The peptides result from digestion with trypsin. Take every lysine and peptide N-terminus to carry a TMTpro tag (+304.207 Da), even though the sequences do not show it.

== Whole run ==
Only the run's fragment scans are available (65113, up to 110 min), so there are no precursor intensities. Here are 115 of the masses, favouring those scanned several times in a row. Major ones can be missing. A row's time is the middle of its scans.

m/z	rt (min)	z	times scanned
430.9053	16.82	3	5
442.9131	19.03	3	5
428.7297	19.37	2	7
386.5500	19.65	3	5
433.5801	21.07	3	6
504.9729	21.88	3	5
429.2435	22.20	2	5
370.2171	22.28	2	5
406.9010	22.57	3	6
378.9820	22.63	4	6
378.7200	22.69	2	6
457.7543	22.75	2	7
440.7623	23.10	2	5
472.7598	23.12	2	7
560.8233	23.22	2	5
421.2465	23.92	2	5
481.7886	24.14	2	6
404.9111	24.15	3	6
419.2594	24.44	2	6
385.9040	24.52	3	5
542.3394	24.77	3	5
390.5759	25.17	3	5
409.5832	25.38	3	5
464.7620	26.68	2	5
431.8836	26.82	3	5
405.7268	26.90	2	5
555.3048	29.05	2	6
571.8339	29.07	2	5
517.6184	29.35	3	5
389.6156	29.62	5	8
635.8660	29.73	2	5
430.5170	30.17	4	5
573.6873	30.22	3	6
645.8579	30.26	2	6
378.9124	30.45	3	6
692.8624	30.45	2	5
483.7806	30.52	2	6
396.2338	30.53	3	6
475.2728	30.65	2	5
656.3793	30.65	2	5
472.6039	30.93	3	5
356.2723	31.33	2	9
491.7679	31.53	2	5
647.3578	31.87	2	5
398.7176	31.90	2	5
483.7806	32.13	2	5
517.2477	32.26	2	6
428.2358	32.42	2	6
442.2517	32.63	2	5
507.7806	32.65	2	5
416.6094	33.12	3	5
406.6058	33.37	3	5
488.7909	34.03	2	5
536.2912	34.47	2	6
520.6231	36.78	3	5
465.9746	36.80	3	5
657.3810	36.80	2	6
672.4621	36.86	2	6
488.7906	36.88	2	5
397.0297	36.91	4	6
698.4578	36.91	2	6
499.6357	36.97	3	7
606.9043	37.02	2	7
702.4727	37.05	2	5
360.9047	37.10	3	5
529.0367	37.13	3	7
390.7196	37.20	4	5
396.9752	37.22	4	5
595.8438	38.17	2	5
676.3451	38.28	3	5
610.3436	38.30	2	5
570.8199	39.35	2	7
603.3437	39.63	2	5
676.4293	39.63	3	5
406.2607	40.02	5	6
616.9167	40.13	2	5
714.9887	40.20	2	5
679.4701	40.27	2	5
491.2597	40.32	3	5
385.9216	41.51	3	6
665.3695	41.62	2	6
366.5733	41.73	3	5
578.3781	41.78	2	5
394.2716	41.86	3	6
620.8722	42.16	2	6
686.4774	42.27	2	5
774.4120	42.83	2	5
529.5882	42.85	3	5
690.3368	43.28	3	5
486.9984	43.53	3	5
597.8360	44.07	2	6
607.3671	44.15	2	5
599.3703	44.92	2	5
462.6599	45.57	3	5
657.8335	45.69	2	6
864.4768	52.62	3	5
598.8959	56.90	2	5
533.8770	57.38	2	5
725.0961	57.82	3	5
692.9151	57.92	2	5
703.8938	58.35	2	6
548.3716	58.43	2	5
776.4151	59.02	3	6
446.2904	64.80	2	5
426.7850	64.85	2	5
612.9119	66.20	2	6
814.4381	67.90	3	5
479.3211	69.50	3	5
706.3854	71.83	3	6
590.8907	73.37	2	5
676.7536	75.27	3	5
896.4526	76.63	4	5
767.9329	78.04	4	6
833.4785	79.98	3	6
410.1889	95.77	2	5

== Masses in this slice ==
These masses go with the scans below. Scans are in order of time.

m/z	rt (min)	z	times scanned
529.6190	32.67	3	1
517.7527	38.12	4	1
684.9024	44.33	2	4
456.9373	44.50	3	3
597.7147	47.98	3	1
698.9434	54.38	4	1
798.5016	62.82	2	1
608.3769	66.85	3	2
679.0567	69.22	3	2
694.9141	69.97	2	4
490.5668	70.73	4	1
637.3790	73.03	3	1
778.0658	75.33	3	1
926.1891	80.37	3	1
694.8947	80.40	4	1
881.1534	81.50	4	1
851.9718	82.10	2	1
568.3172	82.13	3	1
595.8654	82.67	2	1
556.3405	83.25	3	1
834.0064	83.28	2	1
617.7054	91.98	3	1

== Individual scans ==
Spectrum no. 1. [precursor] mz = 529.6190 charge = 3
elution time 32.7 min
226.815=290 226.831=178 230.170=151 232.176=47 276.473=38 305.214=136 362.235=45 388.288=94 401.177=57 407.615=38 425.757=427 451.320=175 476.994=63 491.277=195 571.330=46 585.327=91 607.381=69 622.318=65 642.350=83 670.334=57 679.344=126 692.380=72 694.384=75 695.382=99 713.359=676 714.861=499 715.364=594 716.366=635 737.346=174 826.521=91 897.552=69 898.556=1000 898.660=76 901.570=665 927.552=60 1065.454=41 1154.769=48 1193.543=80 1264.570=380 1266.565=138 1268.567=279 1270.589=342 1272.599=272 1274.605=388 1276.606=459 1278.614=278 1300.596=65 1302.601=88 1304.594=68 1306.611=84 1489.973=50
Identified fragments:
425.757	y4++
362.235	b1+ +G
491.277	b2+ +E
622.318	b3+ +M
737.346	b4+ +D
585.327	b5++ +K
642.350	b6++ +N
401.177	y3-NH3+
305.214	whole tag
Suggested sequence: GEMDKNER, probability 0.90

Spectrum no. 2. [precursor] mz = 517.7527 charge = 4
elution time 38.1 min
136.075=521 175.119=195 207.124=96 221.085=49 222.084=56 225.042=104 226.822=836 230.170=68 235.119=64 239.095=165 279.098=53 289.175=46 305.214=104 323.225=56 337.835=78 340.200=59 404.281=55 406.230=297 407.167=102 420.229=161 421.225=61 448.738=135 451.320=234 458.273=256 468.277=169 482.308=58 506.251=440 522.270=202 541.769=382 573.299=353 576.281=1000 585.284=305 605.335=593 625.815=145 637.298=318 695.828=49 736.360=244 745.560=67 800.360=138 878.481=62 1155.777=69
Identified fragments:
175.119	y1+ +R
421.225	y3+ +M(+15.99)V
522.270	y4+ +T
637.298	y5+ +D
800.360	y6+ +Y
468.277	b1+ +Y
605.335	b2+ +H
420.229	b4++ +PH
448.738	b5++ +G
506.251	b6++ +D
337.835	b6+++
541.769	b7++ +A
585.284	b8++ +S
458.273	y4-CH4SO+
573.299	y5-CH4SO+
736.360	y6-CH4SO+
576.281	b8-H2O++
625.815	b9-H2O++
207.124	int HP-CO
235.119	int HP
279.098	int YD
407.167	int PHGD
136.075	imm Y
305.214	whole tag
Suggested sequence: YHPHGDASVYDTM(+15.99)VR, probability 0.99

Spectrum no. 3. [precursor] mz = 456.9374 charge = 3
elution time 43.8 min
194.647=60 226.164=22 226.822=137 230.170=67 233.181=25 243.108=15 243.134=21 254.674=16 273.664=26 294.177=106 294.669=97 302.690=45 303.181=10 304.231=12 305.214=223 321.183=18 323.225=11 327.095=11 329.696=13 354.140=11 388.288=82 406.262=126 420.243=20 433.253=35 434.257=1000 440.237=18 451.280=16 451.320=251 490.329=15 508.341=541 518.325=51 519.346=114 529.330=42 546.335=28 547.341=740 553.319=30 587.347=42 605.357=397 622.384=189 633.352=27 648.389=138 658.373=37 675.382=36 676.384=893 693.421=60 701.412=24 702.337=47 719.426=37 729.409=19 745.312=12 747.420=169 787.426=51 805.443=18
Identified fragments:
451.320	y1+ +K
226.164	y1++
508.341	y2+ +G
254.674	y2++
622.384	y3+ +N
693.421	y4+ +A
434.257	b1+ +E
547.341	b2+ +L
676.384	b3+ +E
747.420	b4+ +A
490.329	y2-H2O+
605.357	y3-NH3+
303.181	y3-NH3++
805.443	y5-NH3+
529.330	b2-H2O+
658.373	b3-H2O+
729.409	b4-H2O+
406.262	a1+
519.346	a2+
648.389	a3+
719.426	a4+
243.108	int ANG
243.134	int LE
305.214	whole tag
Suggested sequence: ELEANGK, probability 0.99

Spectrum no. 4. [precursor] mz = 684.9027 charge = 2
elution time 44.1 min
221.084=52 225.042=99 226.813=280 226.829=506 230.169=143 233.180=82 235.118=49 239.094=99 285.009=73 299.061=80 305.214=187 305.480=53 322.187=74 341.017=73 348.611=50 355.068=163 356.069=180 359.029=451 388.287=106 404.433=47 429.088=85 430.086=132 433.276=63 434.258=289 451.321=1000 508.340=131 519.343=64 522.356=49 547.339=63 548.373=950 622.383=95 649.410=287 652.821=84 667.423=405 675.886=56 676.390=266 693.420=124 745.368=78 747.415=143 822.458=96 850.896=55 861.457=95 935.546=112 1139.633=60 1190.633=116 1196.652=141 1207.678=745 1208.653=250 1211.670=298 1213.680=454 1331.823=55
Same neutral mass as scan 3, at another charge and at about the same time. Recurring here: scan 3's b1+, b2+, b3+, b4+, y1+, y2+, y3+ and y4+.
Identified fragments:
451.321	y1+ +K
508.340	y2+ +G
622.383	y3+ +N
693.420	y4+ +A
822.458	y5+ +E
935.546	y6+ +L
434.258	b1+ +E
547.339	b2+ +L
676.390	b3+ +E
747.415	b4+ +A
861.457	b5+ +N
519.343	a2+
675.886	precursor-H2O++
305.214	whole tag
Suggested sequence: ELEANGK, probability 0.99

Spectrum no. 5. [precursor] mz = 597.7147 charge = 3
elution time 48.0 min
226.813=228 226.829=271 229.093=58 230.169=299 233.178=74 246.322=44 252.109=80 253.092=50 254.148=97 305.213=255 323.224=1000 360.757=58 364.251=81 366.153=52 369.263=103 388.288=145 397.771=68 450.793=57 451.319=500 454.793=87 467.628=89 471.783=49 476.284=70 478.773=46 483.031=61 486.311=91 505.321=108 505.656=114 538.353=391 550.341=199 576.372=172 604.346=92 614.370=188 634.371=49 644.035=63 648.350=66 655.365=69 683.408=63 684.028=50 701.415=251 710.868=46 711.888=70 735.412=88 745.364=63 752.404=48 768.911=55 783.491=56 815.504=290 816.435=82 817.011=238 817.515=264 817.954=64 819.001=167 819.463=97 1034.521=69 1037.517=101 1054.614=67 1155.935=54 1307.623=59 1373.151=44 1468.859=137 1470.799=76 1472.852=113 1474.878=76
Identified fragments:
451.319	y1+ +K
1054.614	y6+
369.263	b1++ +K
450.793	b2++ +Y
486.311	b3++ +A
550.341	b4++ +Q
614.370	b5++ +Q
305.213	whole tag
Suggested sequence: KYAQQIK, probability 0.90

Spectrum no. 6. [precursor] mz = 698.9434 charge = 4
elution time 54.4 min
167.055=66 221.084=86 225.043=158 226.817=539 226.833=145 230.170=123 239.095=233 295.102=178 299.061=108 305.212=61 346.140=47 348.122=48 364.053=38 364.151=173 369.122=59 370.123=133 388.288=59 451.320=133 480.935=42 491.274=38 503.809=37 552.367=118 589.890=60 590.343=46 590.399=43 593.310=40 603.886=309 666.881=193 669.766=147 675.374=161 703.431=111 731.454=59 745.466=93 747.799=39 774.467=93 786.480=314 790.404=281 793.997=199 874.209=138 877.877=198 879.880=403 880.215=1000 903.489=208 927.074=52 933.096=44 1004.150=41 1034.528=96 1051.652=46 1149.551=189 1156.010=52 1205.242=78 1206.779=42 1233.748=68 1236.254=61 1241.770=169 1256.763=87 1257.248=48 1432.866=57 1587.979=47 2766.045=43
Identified fragments:
451.320	y1+ +K
552.367	y2+ +T
786.480	y4+ +PH
745.466	y8++
793.997	y9++ +P
491.274	b2+ +GQ(+0.98)
590.343	b3+ +V
703.431	b4+ +L
774.467	b5+ +A
1206.779	b6+ +K
603.886	b6++
731.454	b9++ +PGT
1004.150	b11++ +IK
669.766	b11+++
747.799	b13+++ +PH
305.212	whole tag
Suggested sequence: GQ(+0.98)VLAKPGTIKPHTK, probability 0.95

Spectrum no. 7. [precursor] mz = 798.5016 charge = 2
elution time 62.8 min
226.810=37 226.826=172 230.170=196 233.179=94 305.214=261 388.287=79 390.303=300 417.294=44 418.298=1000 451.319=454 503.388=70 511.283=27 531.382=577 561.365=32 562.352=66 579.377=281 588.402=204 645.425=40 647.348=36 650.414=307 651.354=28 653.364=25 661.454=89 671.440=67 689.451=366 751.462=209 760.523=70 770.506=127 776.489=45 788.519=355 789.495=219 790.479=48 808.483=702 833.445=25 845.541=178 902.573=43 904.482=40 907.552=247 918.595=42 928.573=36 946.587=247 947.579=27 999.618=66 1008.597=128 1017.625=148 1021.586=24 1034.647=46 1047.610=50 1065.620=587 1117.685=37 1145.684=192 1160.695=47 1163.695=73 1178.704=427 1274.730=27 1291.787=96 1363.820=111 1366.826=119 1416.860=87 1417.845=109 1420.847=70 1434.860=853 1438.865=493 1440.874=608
Identified fragments:
451.319	y1+ +K
579.377	y2+ +Q
650.414	y3+ +A
751.462	y4+ +T
808.483	y5+ +G
907.552	y6+ +V
1008.597	y7+ +T
1065.620	y8+ +G
1178.704	y9+ +I
418.298	b1+ +L
531.382	b2+ +I
588.402	b3+ +G
689.451	b4+ +T
788.519	b5+ +V
845.541	b6+ +G
946.587	b7+ +T
1017.625	b8+ +A
1145.684	b9+ +Q
561.365	y2-H2O+
562.352	y2-NH3+
790.479	y5-H2O+
1047.610	y8-H2O+
1160.695	y9-H2O+
671.440	b4-H2O+
770.506	b5-H2O+
928.573	b7-H2O+
999.618	b8-H2O+
390.303	a1+
503.388	a2+
661.454	a4+
760.523	a5+
918.595	a7+
1117.685	a9+
789.495	precursor-H2O++
305.214	whole tag
Suggested sequence: LIGTVGTAQK, probability 0.99

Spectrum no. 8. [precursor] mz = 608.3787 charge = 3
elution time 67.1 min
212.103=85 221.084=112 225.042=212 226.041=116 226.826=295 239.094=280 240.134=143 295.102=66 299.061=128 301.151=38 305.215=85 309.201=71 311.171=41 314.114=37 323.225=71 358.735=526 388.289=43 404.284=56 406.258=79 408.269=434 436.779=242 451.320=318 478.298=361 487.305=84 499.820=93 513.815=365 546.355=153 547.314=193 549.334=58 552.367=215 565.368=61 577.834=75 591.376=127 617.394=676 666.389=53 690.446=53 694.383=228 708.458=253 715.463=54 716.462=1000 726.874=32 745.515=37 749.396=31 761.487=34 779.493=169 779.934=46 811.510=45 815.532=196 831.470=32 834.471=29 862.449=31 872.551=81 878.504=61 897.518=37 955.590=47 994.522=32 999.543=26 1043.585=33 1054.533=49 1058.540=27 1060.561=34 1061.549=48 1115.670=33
Identified fragments:
451.320	y1+ +K
552.367	y2+ +T
708.458	y4+ +VG
779.493	y5+ +A
404.284	b1+ +V
546.355	b3+ +AA
617.394	b4+ +A
716.462	b5+ +V
815.532	b6+ +V
872.551	b7+ +G
1115.670	b10+ +TAA
591.376	y3-H2O+
690.446	y4-H2O+
761.487	y5-H2O+
955.590	b8-H2O+
301.151	int GTAA
305.215	whole tag
Suggested sequence: VAAAVVGTAAVGTK, probability 0.99

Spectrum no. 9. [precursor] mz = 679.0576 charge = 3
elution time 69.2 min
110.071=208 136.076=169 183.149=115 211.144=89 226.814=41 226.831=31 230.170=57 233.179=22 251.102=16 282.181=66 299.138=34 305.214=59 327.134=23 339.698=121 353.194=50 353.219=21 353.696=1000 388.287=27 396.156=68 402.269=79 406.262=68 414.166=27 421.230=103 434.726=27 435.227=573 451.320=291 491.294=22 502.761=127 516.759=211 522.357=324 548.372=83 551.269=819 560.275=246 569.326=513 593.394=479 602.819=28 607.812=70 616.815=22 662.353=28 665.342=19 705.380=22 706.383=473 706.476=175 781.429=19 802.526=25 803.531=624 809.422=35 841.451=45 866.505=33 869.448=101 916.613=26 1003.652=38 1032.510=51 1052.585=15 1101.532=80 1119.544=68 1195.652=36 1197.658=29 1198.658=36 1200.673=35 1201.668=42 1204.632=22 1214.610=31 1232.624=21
Identified fragments:
451.320	y1+ +K
522.357	y2+ +A
593.394	y3+ +A
706.476	y4+ +L
803.531	y5+ +P
402.269	y5++
916.613	y6+ +L
1003.652	y7+ +S
406.262	b1+ +T
569.326	b2+ +Y
706.383	b3+ +H
353.696	b3++
869.448	b4+ +Y
435.227	b4++
1032.510	b5+ +Y
516.759	b5++
1119.544	b6+ +S
560.275	b6++
1232.624	b7+ +L
616.815	b7++
665.342	b8++ +P
1101.532	b6-H2O+
551.269	b6-H2O++
1214.610	b7-H2O+
607.812	b7-H2O++
841.451	a4+
1204.632	a7+
183.149	int LP-CO
211.144	int LP
251.102	int YS
282.181	int PLA
299.138	int YY-CO
327.134	int YY
353.219	int PLAA
396.156	int YYS-H2O
414.166	int YYS
110.071	imm H
136.076	imm Y
305.214	whole tag
Suggested sequence: TYHYYSLPLAAK, probability 0.99

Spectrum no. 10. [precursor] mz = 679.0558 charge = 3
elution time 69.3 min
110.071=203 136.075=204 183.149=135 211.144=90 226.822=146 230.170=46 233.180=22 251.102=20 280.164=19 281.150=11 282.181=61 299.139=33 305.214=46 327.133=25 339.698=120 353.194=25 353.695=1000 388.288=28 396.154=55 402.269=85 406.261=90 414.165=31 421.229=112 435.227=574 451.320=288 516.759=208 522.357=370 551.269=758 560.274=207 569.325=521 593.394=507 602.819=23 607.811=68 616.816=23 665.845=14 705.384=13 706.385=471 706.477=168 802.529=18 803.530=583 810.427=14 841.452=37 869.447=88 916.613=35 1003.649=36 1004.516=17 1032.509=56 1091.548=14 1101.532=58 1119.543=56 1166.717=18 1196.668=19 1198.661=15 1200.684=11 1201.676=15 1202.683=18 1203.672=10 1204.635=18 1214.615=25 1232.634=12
Same precursor as scan 9 and at about the same time. Shared peaks include scan 9's y1+, y2+, y3+, y4+, y5+, y5++, y6+ and y7+.
Identified fragments:
451.320	y1+ +K
522.357	y2+ +A
593.394	y3+ +A
706.477	y4+ +L
803.530	y5+ +P
402.269	y5++
916.613	y6+ +L
1003.649	y7+ +S
1166.717	y8+ +Y
406.261	b1+ +T
569.325	b2+ +Y
706.385	b3+ +H
353.695	b3++
869.447	b4+ +Y
435.227	b4++
1032.509	b5+ +Y
516.759	b5++
1119.543	b6+ +S
560.274	b6++
1232.634	b7+ +L
616.816	b7++
1101.532	b6-H2O+
551.269	b6-H2O++
1214.615	b7-H2O+
607.811	b7-H2O++
841.452	a4+
1004.516	a5+
1091.548	a6+
1204.635	a7+
183.149	int LP-CO
211.144	int LP
251.102	int YS
282.181	int PLA
299.139	int YY-CO
327.133	int YY
396.154	int YYS-H2O
414.165	int YYS
110.071	imm H
136.075	imm Y
305.214	whole tag
Suggested sequence: TYHYYSLPLAAK, probability 0.99

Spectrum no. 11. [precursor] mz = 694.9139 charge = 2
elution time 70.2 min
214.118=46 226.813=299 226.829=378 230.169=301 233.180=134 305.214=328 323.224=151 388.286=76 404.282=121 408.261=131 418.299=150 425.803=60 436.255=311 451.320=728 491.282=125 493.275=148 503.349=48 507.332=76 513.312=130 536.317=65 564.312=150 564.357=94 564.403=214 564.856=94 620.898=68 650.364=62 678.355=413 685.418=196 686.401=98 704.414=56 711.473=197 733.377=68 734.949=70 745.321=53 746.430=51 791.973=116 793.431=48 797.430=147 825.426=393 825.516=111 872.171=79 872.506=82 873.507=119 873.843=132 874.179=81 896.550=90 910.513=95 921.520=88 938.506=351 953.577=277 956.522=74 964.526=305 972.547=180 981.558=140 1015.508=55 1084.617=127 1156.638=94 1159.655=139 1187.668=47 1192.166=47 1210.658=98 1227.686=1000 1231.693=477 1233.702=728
Identified fragments:
451.320	y1+ +K
564.403	y2+ +L
711.473	y3+ +F
825.516	y4+ +N
896.550	y5+ +A
953.577	y6+ +G
436.255	b1+ +M
493.275	b2+ +G
564.312	b3+ +A
678.355	b4+ +N
825.426	b5+ +F
938.506	b6+ +L
408.261	a1+
536.317	a3+
650.364	a4+
797.430	a5+
910.513	a6+
686.401	precursor-NH3++
305.214	whole tag
Suggested sequence: MGANFLK, probability 0.99

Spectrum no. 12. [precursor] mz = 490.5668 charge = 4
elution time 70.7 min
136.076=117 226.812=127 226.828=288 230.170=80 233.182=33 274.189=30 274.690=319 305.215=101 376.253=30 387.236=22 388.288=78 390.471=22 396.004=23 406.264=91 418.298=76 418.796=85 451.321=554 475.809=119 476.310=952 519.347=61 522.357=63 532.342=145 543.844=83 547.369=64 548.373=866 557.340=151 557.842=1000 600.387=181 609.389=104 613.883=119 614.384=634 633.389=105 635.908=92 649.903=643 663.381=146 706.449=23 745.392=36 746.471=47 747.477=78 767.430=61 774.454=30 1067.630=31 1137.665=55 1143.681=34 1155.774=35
Identified fragments:
451.321	y1+ +K
548.373	y2+ +P
274.690	y2++
418.796	b2++ +VK
476.310	b3++ +D
557.842	b4++ +Y
614.384	b5++ +I
649.903	b6++ +A
706.449	b7++ +I
136.076	imm Y
305.215	whole tag
Suggested sequence: VKDYIAIPK, probability 0.99

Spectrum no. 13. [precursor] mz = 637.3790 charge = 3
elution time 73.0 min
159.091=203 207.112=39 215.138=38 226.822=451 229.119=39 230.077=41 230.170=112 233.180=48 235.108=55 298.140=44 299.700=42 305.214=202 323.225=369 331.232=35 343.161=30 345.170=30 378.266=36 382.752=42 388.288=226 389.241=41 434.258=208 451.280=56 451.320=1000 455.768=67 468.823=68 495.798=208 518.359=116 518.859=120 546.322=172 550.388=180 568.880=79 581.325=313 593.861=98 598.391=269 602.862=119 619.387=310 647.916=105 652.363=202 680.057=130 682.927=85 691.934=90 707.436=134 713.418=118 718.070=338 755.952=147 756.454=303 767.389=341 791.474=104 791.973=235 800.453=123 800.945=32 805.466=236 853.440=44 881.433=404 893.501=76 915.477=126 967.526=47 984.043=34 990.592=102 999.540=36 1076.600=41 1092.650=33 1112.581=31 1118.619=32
Identified fragments: no assignments
Suggested sequence: unknown
A peptide near this m/z would explain some peaks: EFADNLDSDFK (3+, m/z 637.00): y1+ 451.320, b2+ 581.325, y2+ 598.391, b3+ 652.363, y3+ 713.418, b4+ 767.389, b5+ 881.433, y5+ 915.477

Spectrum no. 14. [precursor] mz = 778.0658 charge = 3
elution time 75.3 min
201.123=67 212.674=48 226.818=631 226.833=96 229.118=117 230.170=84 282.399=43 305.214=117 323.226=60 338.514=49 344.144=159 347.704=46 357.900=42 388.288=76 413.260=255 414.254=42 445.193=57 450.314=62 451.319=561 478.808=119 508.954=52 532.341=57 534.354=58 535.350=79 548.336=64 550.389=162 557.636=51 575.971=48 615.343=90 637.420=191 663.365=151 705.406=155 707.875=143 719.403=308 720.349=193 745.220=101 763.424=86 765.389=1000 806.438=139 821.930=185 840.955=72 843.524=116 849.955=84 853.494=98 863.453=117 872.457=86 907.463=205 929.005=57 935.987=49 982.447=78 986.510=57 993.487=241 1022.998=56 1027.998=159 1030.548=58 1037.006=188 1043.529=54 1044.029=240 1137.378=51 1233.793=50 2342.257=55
Identified fragments: no assignments
Suggested sequence: no confident match

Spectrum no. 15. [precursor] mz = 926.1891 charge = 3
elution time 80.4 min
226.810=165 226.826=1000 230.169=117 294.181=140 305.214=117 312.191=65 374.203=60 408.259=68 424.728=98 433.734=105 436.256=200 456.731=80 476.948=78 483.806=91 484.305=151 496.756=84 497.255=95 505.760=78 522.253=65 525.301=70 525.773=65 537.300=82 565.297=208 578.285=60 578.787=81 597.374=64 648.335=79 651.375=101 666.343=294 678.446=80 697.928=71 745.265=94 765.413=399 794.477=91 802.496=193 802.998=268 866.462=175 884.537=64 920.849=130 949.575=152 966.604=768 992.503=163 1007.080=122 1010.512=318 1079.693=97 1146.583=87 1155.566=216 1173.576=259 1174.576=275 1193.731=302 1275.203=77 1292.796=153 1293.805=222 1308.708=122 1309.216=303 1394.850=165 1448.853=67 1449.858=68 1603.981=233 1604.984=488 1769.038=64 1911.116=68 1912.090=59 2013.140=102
Identified fragments:
966.604	y5+
483.806	y5++
1079.693	y6+ +I
1193.731	y7+ +N
597.374	y7++
1292.796	y8+ +V
1603.981	y11+ +PLT
802.496	y11++
1911.116	y14+ +GSY
436.256	b1+ +M
565.297	b2+ +E
666.343	b3+ +T
765.413	b4+ +V
866.462	b5+ +T
1010.512	b7+ +GS
1173.576	b8+ +Y
949.575	y5-NH3+
648.335	b3-H2O+
992.503	b7-H2O+
1155.566	b8-H2O+
408.259	a1+
537.300	a2+
294.181	int PLT-H2O
312.191	int PLT
525.301	int PLTVN
305.214	whole tag
802.998	y11++ 13C
1174.576	b8+ 13C
1293.805	y8+ 13C
Suggested sequence: METVTGSYPLTVNIPVYKR, probability 0.99

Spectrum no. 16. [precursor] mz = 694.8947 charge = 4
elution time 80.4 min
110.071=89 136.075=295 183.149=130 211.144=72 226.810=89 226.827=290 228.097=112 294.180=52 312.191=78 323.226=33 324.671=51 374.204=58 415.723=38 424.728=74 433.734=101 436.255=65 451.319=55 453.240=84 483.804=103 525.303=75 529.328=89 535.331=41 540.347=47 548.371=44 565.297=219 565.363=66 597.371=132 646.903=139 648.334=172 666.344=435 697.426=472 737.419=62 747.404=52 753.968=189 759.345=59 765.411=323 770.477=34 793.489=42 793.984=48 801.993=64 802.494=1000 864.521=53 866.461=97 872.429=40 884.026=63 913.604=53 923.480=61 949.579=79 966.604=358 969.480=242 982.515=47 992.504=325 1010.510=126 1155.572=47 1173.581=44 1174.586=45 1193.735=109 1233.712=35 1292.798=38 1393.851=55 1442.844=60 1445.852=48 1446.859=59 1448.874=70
The same neutral mass as scan 15, in a different charge state and at about the same time. Recurring here: that scan's b7+, b8+, y5+, y5++, y7+, y7++, y8+ and y11++.
Identified fragments:
770.477	y3+ +YKR
966.604	y5+ +PV
483.804	y5++
540.347	y6++ +I
1193.735	y7+ +N
597.371	y7++
1292.798	y8+ +V
646.903	y8++
1393.851	y9+ +T
697.426	y9++
753.968	y10++ +L
802.494	y11++ +P
535.331	y11+++
884.026	y12++ +Y
436.255	b1+ +M
565.297	b2+ +E
666.344	b3+ +T
765.411	b4+ +V
866.461	b5+ +T
923.480	b6+ +G
1010.510	b7+ +S
1173.581	b8+ +Y
949.579	y5-NH3+
793.489	y11-H2O++
793.984	y11-NH3++
648.334	b3-H2O+
747.404	b4-H2O+
992.504	b7-H2O+
1155.572	b8-H2O+
737.419	a4+
982.515	a7+
183.149	int PL-CO
211.144	int PL
294.180	int PLT-H2O
312.191	int PLT
374.204	int YPL
525.303	int PLTVN
136.075	imm Y
1174.586	b8+ 13C
Suggested sequence: METVTGSYPLTVNIPVYKR, probability 0.99

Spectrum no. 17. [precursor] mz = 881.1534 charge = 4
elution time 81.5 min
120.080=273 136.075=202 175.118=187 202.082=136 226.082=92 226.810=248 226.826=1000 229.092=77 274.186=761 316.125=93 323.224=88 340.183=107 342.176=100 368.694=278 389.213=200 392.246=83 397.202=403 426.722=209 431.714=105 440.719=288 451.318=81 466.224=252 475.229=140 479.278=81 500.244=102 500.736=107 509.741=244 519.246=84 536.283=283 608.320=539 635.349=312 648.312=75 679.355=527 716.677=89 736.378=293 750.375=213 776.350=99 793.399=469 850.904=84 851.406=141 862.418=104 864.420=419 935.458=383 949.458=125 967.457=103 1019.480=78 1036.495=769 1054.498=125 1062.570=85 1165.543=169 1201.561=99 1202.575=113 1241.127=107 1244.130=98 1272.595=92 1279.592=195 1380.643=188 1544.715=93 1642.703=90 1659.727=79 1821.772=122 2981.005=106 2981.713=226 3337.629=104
Identified fragments:
175.118	y1+ +R
274.186	y2+ +V
389.213	y3+ +D
536.283	y4+ +F
635.349	y5+ +V
750.375	y6+ +D
864.420	y7+ +N
935.458	y8+ +A
1036.495	y9+ +T
1165.543	y10+ +E
1279.592	y11+ +N
1380.643	y12+ +T
1821.772	y15+ +YDY
392.246	b1+ +S
479.278	b2+ +S
608.320	b3+ +E
679.355	b4+ +A
736.378	b5+ +G
793.399	b6+ +G
967.457	b8+ +SS
1054.498	b9+ +S
1201.561	b10+ +F
1272.595	b11+ +A
1019.480	y9-NH3+
862.418	b7-H2O+
949.458	b8-H2O+
202.082	int SN
229.092	int NN
316.125	int SNN
342.176	int NNI
120.080	imm F
136.075	imm Y
Suggested sequence: SSEAGGSSSFASNNIYDYTNETANDVFDVR, probability 0.99

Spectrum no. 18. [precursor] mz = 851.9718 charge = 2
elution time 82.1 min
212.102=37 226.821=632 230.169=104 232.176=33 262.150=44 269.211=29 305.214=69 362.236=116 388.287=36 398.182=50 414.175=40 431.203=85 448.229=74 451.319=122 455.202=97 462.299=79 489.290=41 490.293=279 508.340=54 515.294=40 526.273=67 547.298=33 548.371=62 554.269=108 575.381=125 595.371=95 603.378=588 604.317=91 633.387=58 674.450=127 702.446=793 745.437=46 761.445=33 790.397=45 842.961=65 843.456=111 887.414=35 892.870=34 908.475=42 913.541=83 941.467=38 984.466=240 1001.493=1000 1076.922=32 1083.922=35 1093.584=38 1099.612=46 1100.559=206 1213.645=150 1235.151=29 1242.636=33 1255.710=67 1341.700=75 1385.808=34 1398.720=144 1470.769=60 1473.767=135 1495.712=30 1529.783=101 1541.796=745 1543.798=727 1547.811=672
Identified fragments:
262.150	y2+ +SR
448.229	y3+ +W
547.298	y4+ +V
604.317	y5+ +G
790.397	y6+ +W
1001.493	y8+ +PN
1100.559	y9+ +V
1213.645	y10+ +L
1341.700	y11+ +Q
362.236	b1+ +G
490.293	b2+ +Q
603.378	b3+ +L
702.446	b4+ +V
913.541	b6+ +PN
1099.612	b7+ +W
1255.710	b9+ +GV
431.203	y3-NH3+
887.414	y7-NH3+
984.466	y8-NH3+
462.299	a2+
575.381	a3+
674.450	a4+
842.961	precursor-H2O++
843.456	precursor-NH3++
212.102	int PN
398.182	int PNW
455.202	int PNWG
554.269	int PNWGV
305.214	whole tag
Suggested sequence: GQLVPNWGVWSR, probability 0.99

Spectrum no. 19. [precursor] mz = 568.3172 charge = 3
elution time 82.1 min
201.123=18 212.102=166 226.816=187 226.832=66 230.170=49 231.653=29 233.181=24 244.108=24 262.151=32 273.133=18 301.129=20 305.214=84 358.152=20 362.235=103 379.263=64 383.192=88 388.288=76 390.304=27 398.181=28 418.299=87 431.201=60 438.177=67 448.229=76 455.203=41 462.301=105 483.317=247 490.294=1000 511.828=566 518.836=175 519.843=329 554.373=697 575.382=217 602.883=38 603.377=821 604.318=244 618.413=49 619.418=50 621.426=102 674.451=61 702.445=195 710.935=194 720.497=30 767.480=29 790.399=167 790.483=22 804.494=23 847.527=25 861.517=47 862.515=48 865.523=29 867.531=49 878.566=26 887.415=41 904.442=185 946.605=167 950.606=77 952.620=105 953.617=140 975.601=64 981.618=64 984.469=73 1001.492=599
The same neutral mass as scan 18, in a different charge state and at about the same time. Shared peaks include that scan's b2+, b3+, b4+, y2+, y3+, y5+, y6+ and y8+.
Identified fragments:
262.151	y2+ +SR
448.229	y3+ +W
604.318	y5+ +GV
790.399	y6+ +W
904.442	y7+ +N
1001.492	y8+ +P
362.235	b1+ +G
490.294	b2+ +Q
603.377	b3+ +L
702.445	b4+ +V
431.201	y3-NH3+
887.415	y7-NH3+
984.469	y8-NH3+
462.301	a2+
575.382	a3+
674.451	a4+
212.102	int PN
244.108	int WG
273.133	int NW-CO
301.129	int NW
358.152	int NWG
398.181	int PNW
455.203	int PNWG
305.214	whole tag
Suggested sequence: GQLVPNWGVWSR, probability 0.99

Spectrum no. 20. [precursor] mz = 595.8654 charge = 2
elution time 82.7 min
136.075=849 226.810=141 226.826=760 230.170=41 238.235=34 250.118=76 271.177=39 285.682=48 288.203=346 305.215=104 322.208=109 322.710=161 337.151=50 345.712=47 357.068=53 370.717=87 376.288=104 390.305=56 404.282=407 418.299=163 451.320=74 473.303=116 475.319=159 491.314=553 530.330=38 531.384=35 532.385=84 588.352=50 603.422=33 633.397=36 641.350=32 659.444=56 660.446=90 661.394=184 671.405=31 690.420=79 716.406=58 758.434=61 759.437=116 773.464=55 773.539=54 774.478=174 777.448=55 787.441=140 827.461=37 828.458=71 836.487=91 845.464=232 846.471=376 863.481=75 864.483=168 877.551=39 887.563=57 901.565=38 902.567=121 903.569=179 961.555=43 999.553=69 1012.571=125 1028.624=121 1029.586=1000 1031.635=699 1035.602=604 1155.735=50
Identified fragments:
530.330	y4+
716.406	y5+ +W
787.441	y6+ +A
404.282	b1+ +V
475.319	b2+ +A
661.394	b3+ +W
774.478	b4+ +L
887.563	b5+ +L
376.288	a1+
633.397	a3+
305.215	whole tag
Suggested sequence: VAWLLER, probability 0.90

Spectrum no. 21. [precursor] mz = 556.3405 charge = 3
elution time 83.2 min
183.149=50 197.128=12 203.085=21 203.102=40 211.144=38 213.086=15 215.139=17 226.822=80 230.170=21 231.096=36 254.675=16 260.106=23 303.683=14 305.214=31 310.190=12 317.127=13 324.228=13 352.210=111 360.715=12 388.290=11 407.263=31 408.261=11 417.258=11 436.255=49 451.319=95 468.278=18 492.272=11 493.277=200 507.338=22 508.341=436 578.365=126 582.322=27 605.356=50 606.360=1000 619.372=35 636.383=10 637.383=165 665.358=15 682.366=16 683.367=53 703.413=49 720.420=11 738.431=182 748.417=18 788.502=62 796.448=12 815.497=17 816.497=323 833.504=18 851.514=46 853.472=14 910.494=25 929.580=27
Identified fragments:
451.319	y1+ +K
508.341	y2+ +G
254.675	y2++
637.383	y3+ +E
738.431	y4+ +T
851.514	y5+ +L
436.255	b1+ +M
493.277	b2+ +G
606.360	b3+ +L
703.413	b4+ +P
816.497	b5+ +I
929.580	b6+ +L
619.372	y3-H2O+
310.190	y3-H2O++
720.420	y4-H2O+
360.715	y4-H2O++
833.504	y5-H2O+
417.258	y5-H2O++
408.261	a1+
578.365	a3+
788.502	a5+
183.149	int LP-CO
197.128	int LT-H2O
203.102	int TE-CO
211.144	int LP
213.086	int TE-H2O
215.139	int LT
231.096	int TE
324.228	int LPI
305.214	whole tag
Suggested sequence: MGLPILTEGK, probability 0.65 / MGLPLLTEGK, probability 0.35
Leucine and isoleucine cannot be told apart here.

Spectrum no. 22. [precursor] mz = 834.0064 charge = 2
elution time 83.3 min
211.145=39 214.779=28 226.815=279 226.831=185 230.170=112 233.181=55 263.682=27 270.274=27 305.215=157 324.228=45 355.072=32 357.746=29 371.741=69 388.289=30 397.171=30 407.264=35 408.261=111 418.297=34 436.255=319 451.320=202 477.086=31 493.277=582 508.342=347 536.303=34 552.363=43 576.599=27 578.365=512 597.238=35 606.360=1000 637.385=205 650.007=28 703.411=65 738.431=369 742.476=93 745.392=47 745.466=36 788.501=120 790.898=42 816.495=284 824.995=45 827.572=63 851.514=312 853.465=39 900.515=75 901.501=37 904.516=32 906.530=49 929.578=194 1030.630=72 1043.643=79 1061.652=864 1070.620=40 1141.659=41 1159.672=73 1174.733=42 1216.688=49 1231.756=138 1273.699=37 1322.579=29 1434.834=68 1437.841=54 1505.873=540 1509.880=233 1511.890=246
Identified fragments:
451.320	y1+ +K
508.342	y2+ +G
637.385	y3+ +E
738.431	y4+ +T
851.514	y5+ +L
1061.652	y7+ +PI
1174.733	y8+ +L
1231.756	y9+ +G
436.255	b1+ +M
493.277	b2+ +G
606.360	b3+ +L
703.411	b4+ +P
816.495	b5+ +I
929.578	b6+ +L
1030.630	b7+ +T
1159.672	b8+ +E
1216.688	b9+ +G
1043.643	y7-H2O+
1141.659	b8-H2O+
408.261	a1+
578.365	a3+
788.501	a5+
824.995	precursor-H2O++
211.145	int LP
324.228	int LPI
305.215	whole tag
Suggested sequence: MGLPILTEGK, probability 0.65 / MGLPLLTEGK, probability 0.35
Leucine and isoleucine cannot be told apart here.

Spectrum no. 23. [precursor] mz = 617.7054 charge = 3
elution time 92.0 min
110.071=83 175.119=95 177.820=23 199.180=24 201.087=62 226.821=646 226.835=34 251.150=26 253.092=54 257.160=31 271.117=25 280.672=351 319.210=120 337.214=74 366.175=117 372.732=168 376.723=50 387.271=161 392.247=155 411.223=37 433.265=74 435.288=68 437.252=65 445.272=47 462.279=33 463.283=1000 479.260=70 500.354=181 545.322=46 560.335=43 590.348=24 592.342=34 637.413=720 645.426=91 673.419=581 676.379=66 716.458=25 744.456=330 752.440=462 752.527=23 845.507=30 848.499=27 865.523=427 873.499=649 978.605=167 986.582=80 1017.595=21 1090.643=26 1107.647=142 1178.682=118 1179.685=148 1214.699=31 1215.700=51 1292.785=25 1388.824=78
Identified fragments:
175.119	y1+ +R
387.271	y3+ +IV
500.354	y4+ +I
637.413	y5+ +H
319.210	y5++
752.440	y6+ +D
376.723	y6++
865.523	y7+ +I
433.265	y7++
978.605	y8+ +I
1107.647	y9+ +E
1178.682	y10+ +A
1388.824	y12+ +PL
392.247	b1+ +S
463.283	b2+ +A
560.335	b3+ +P
673.419	b4+ +L
744.456	b5+ +A
873.499	b6+ +E
986.582	b7+ +I
1214.699	b9+ +ID
676.379	b10++ +H
257.160	y2-NH3+
848.499	y7-NH3+
545.322	y9-H2O++
445.272	b2-H2O+
435.288	a2+
645.426	a4+
716.458	a5+
845.507	a6+
201.087	int AE
251.150	int HI
253.092	int DH
366.175	int IDH
411.223	int PLAE
479.260	int IIDH
110.071	imm H
1179.685	y10+ 13C
Suggested sequence: SAPLAEIIDHIIVR, probability 0.99

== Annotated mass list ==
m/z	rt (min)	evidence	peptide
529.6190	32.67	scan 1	GEMDKNER
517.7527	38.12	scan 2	YHPHGDASVYDTM(+15.99)VR
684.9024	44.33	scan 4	ELEANGK
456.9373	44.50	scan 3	ELEANGK
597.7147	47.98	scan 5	KYAQQIK
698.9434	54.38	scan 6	GQ(+0.98)VLAKPGTIKPHTK
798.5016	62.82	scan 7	LIGTVGTAQK
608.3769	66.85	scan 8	VAAAVVGTAAVGTK
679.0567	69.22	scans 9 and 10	TYHYYSLPLAAK
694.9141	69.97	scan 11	MGANFLK
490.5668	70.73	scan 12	VKDYIAIPK
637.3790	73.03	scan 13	not assigned
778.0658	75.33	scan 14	not assigned
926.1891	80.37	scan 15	METVTGSYPLTVNIPVYKR
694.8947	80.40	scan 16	METVTGSYPLTVNIPVYKR
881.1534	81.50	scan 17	SSEAGGSSSFASNNIYDYTNETANDVFDVR
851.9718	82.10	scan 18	GQLVPNWGVWSR
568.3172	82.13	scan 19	GQLVPNWGVWSR
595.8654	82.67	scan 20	VAWLLER
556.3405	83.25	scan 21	MGLPILTEGK (I or L uncertain)
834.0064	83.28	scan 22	MGLPILTEGK (I or L uncertain)
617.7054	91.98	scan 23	SAPLAEIIDHIIVR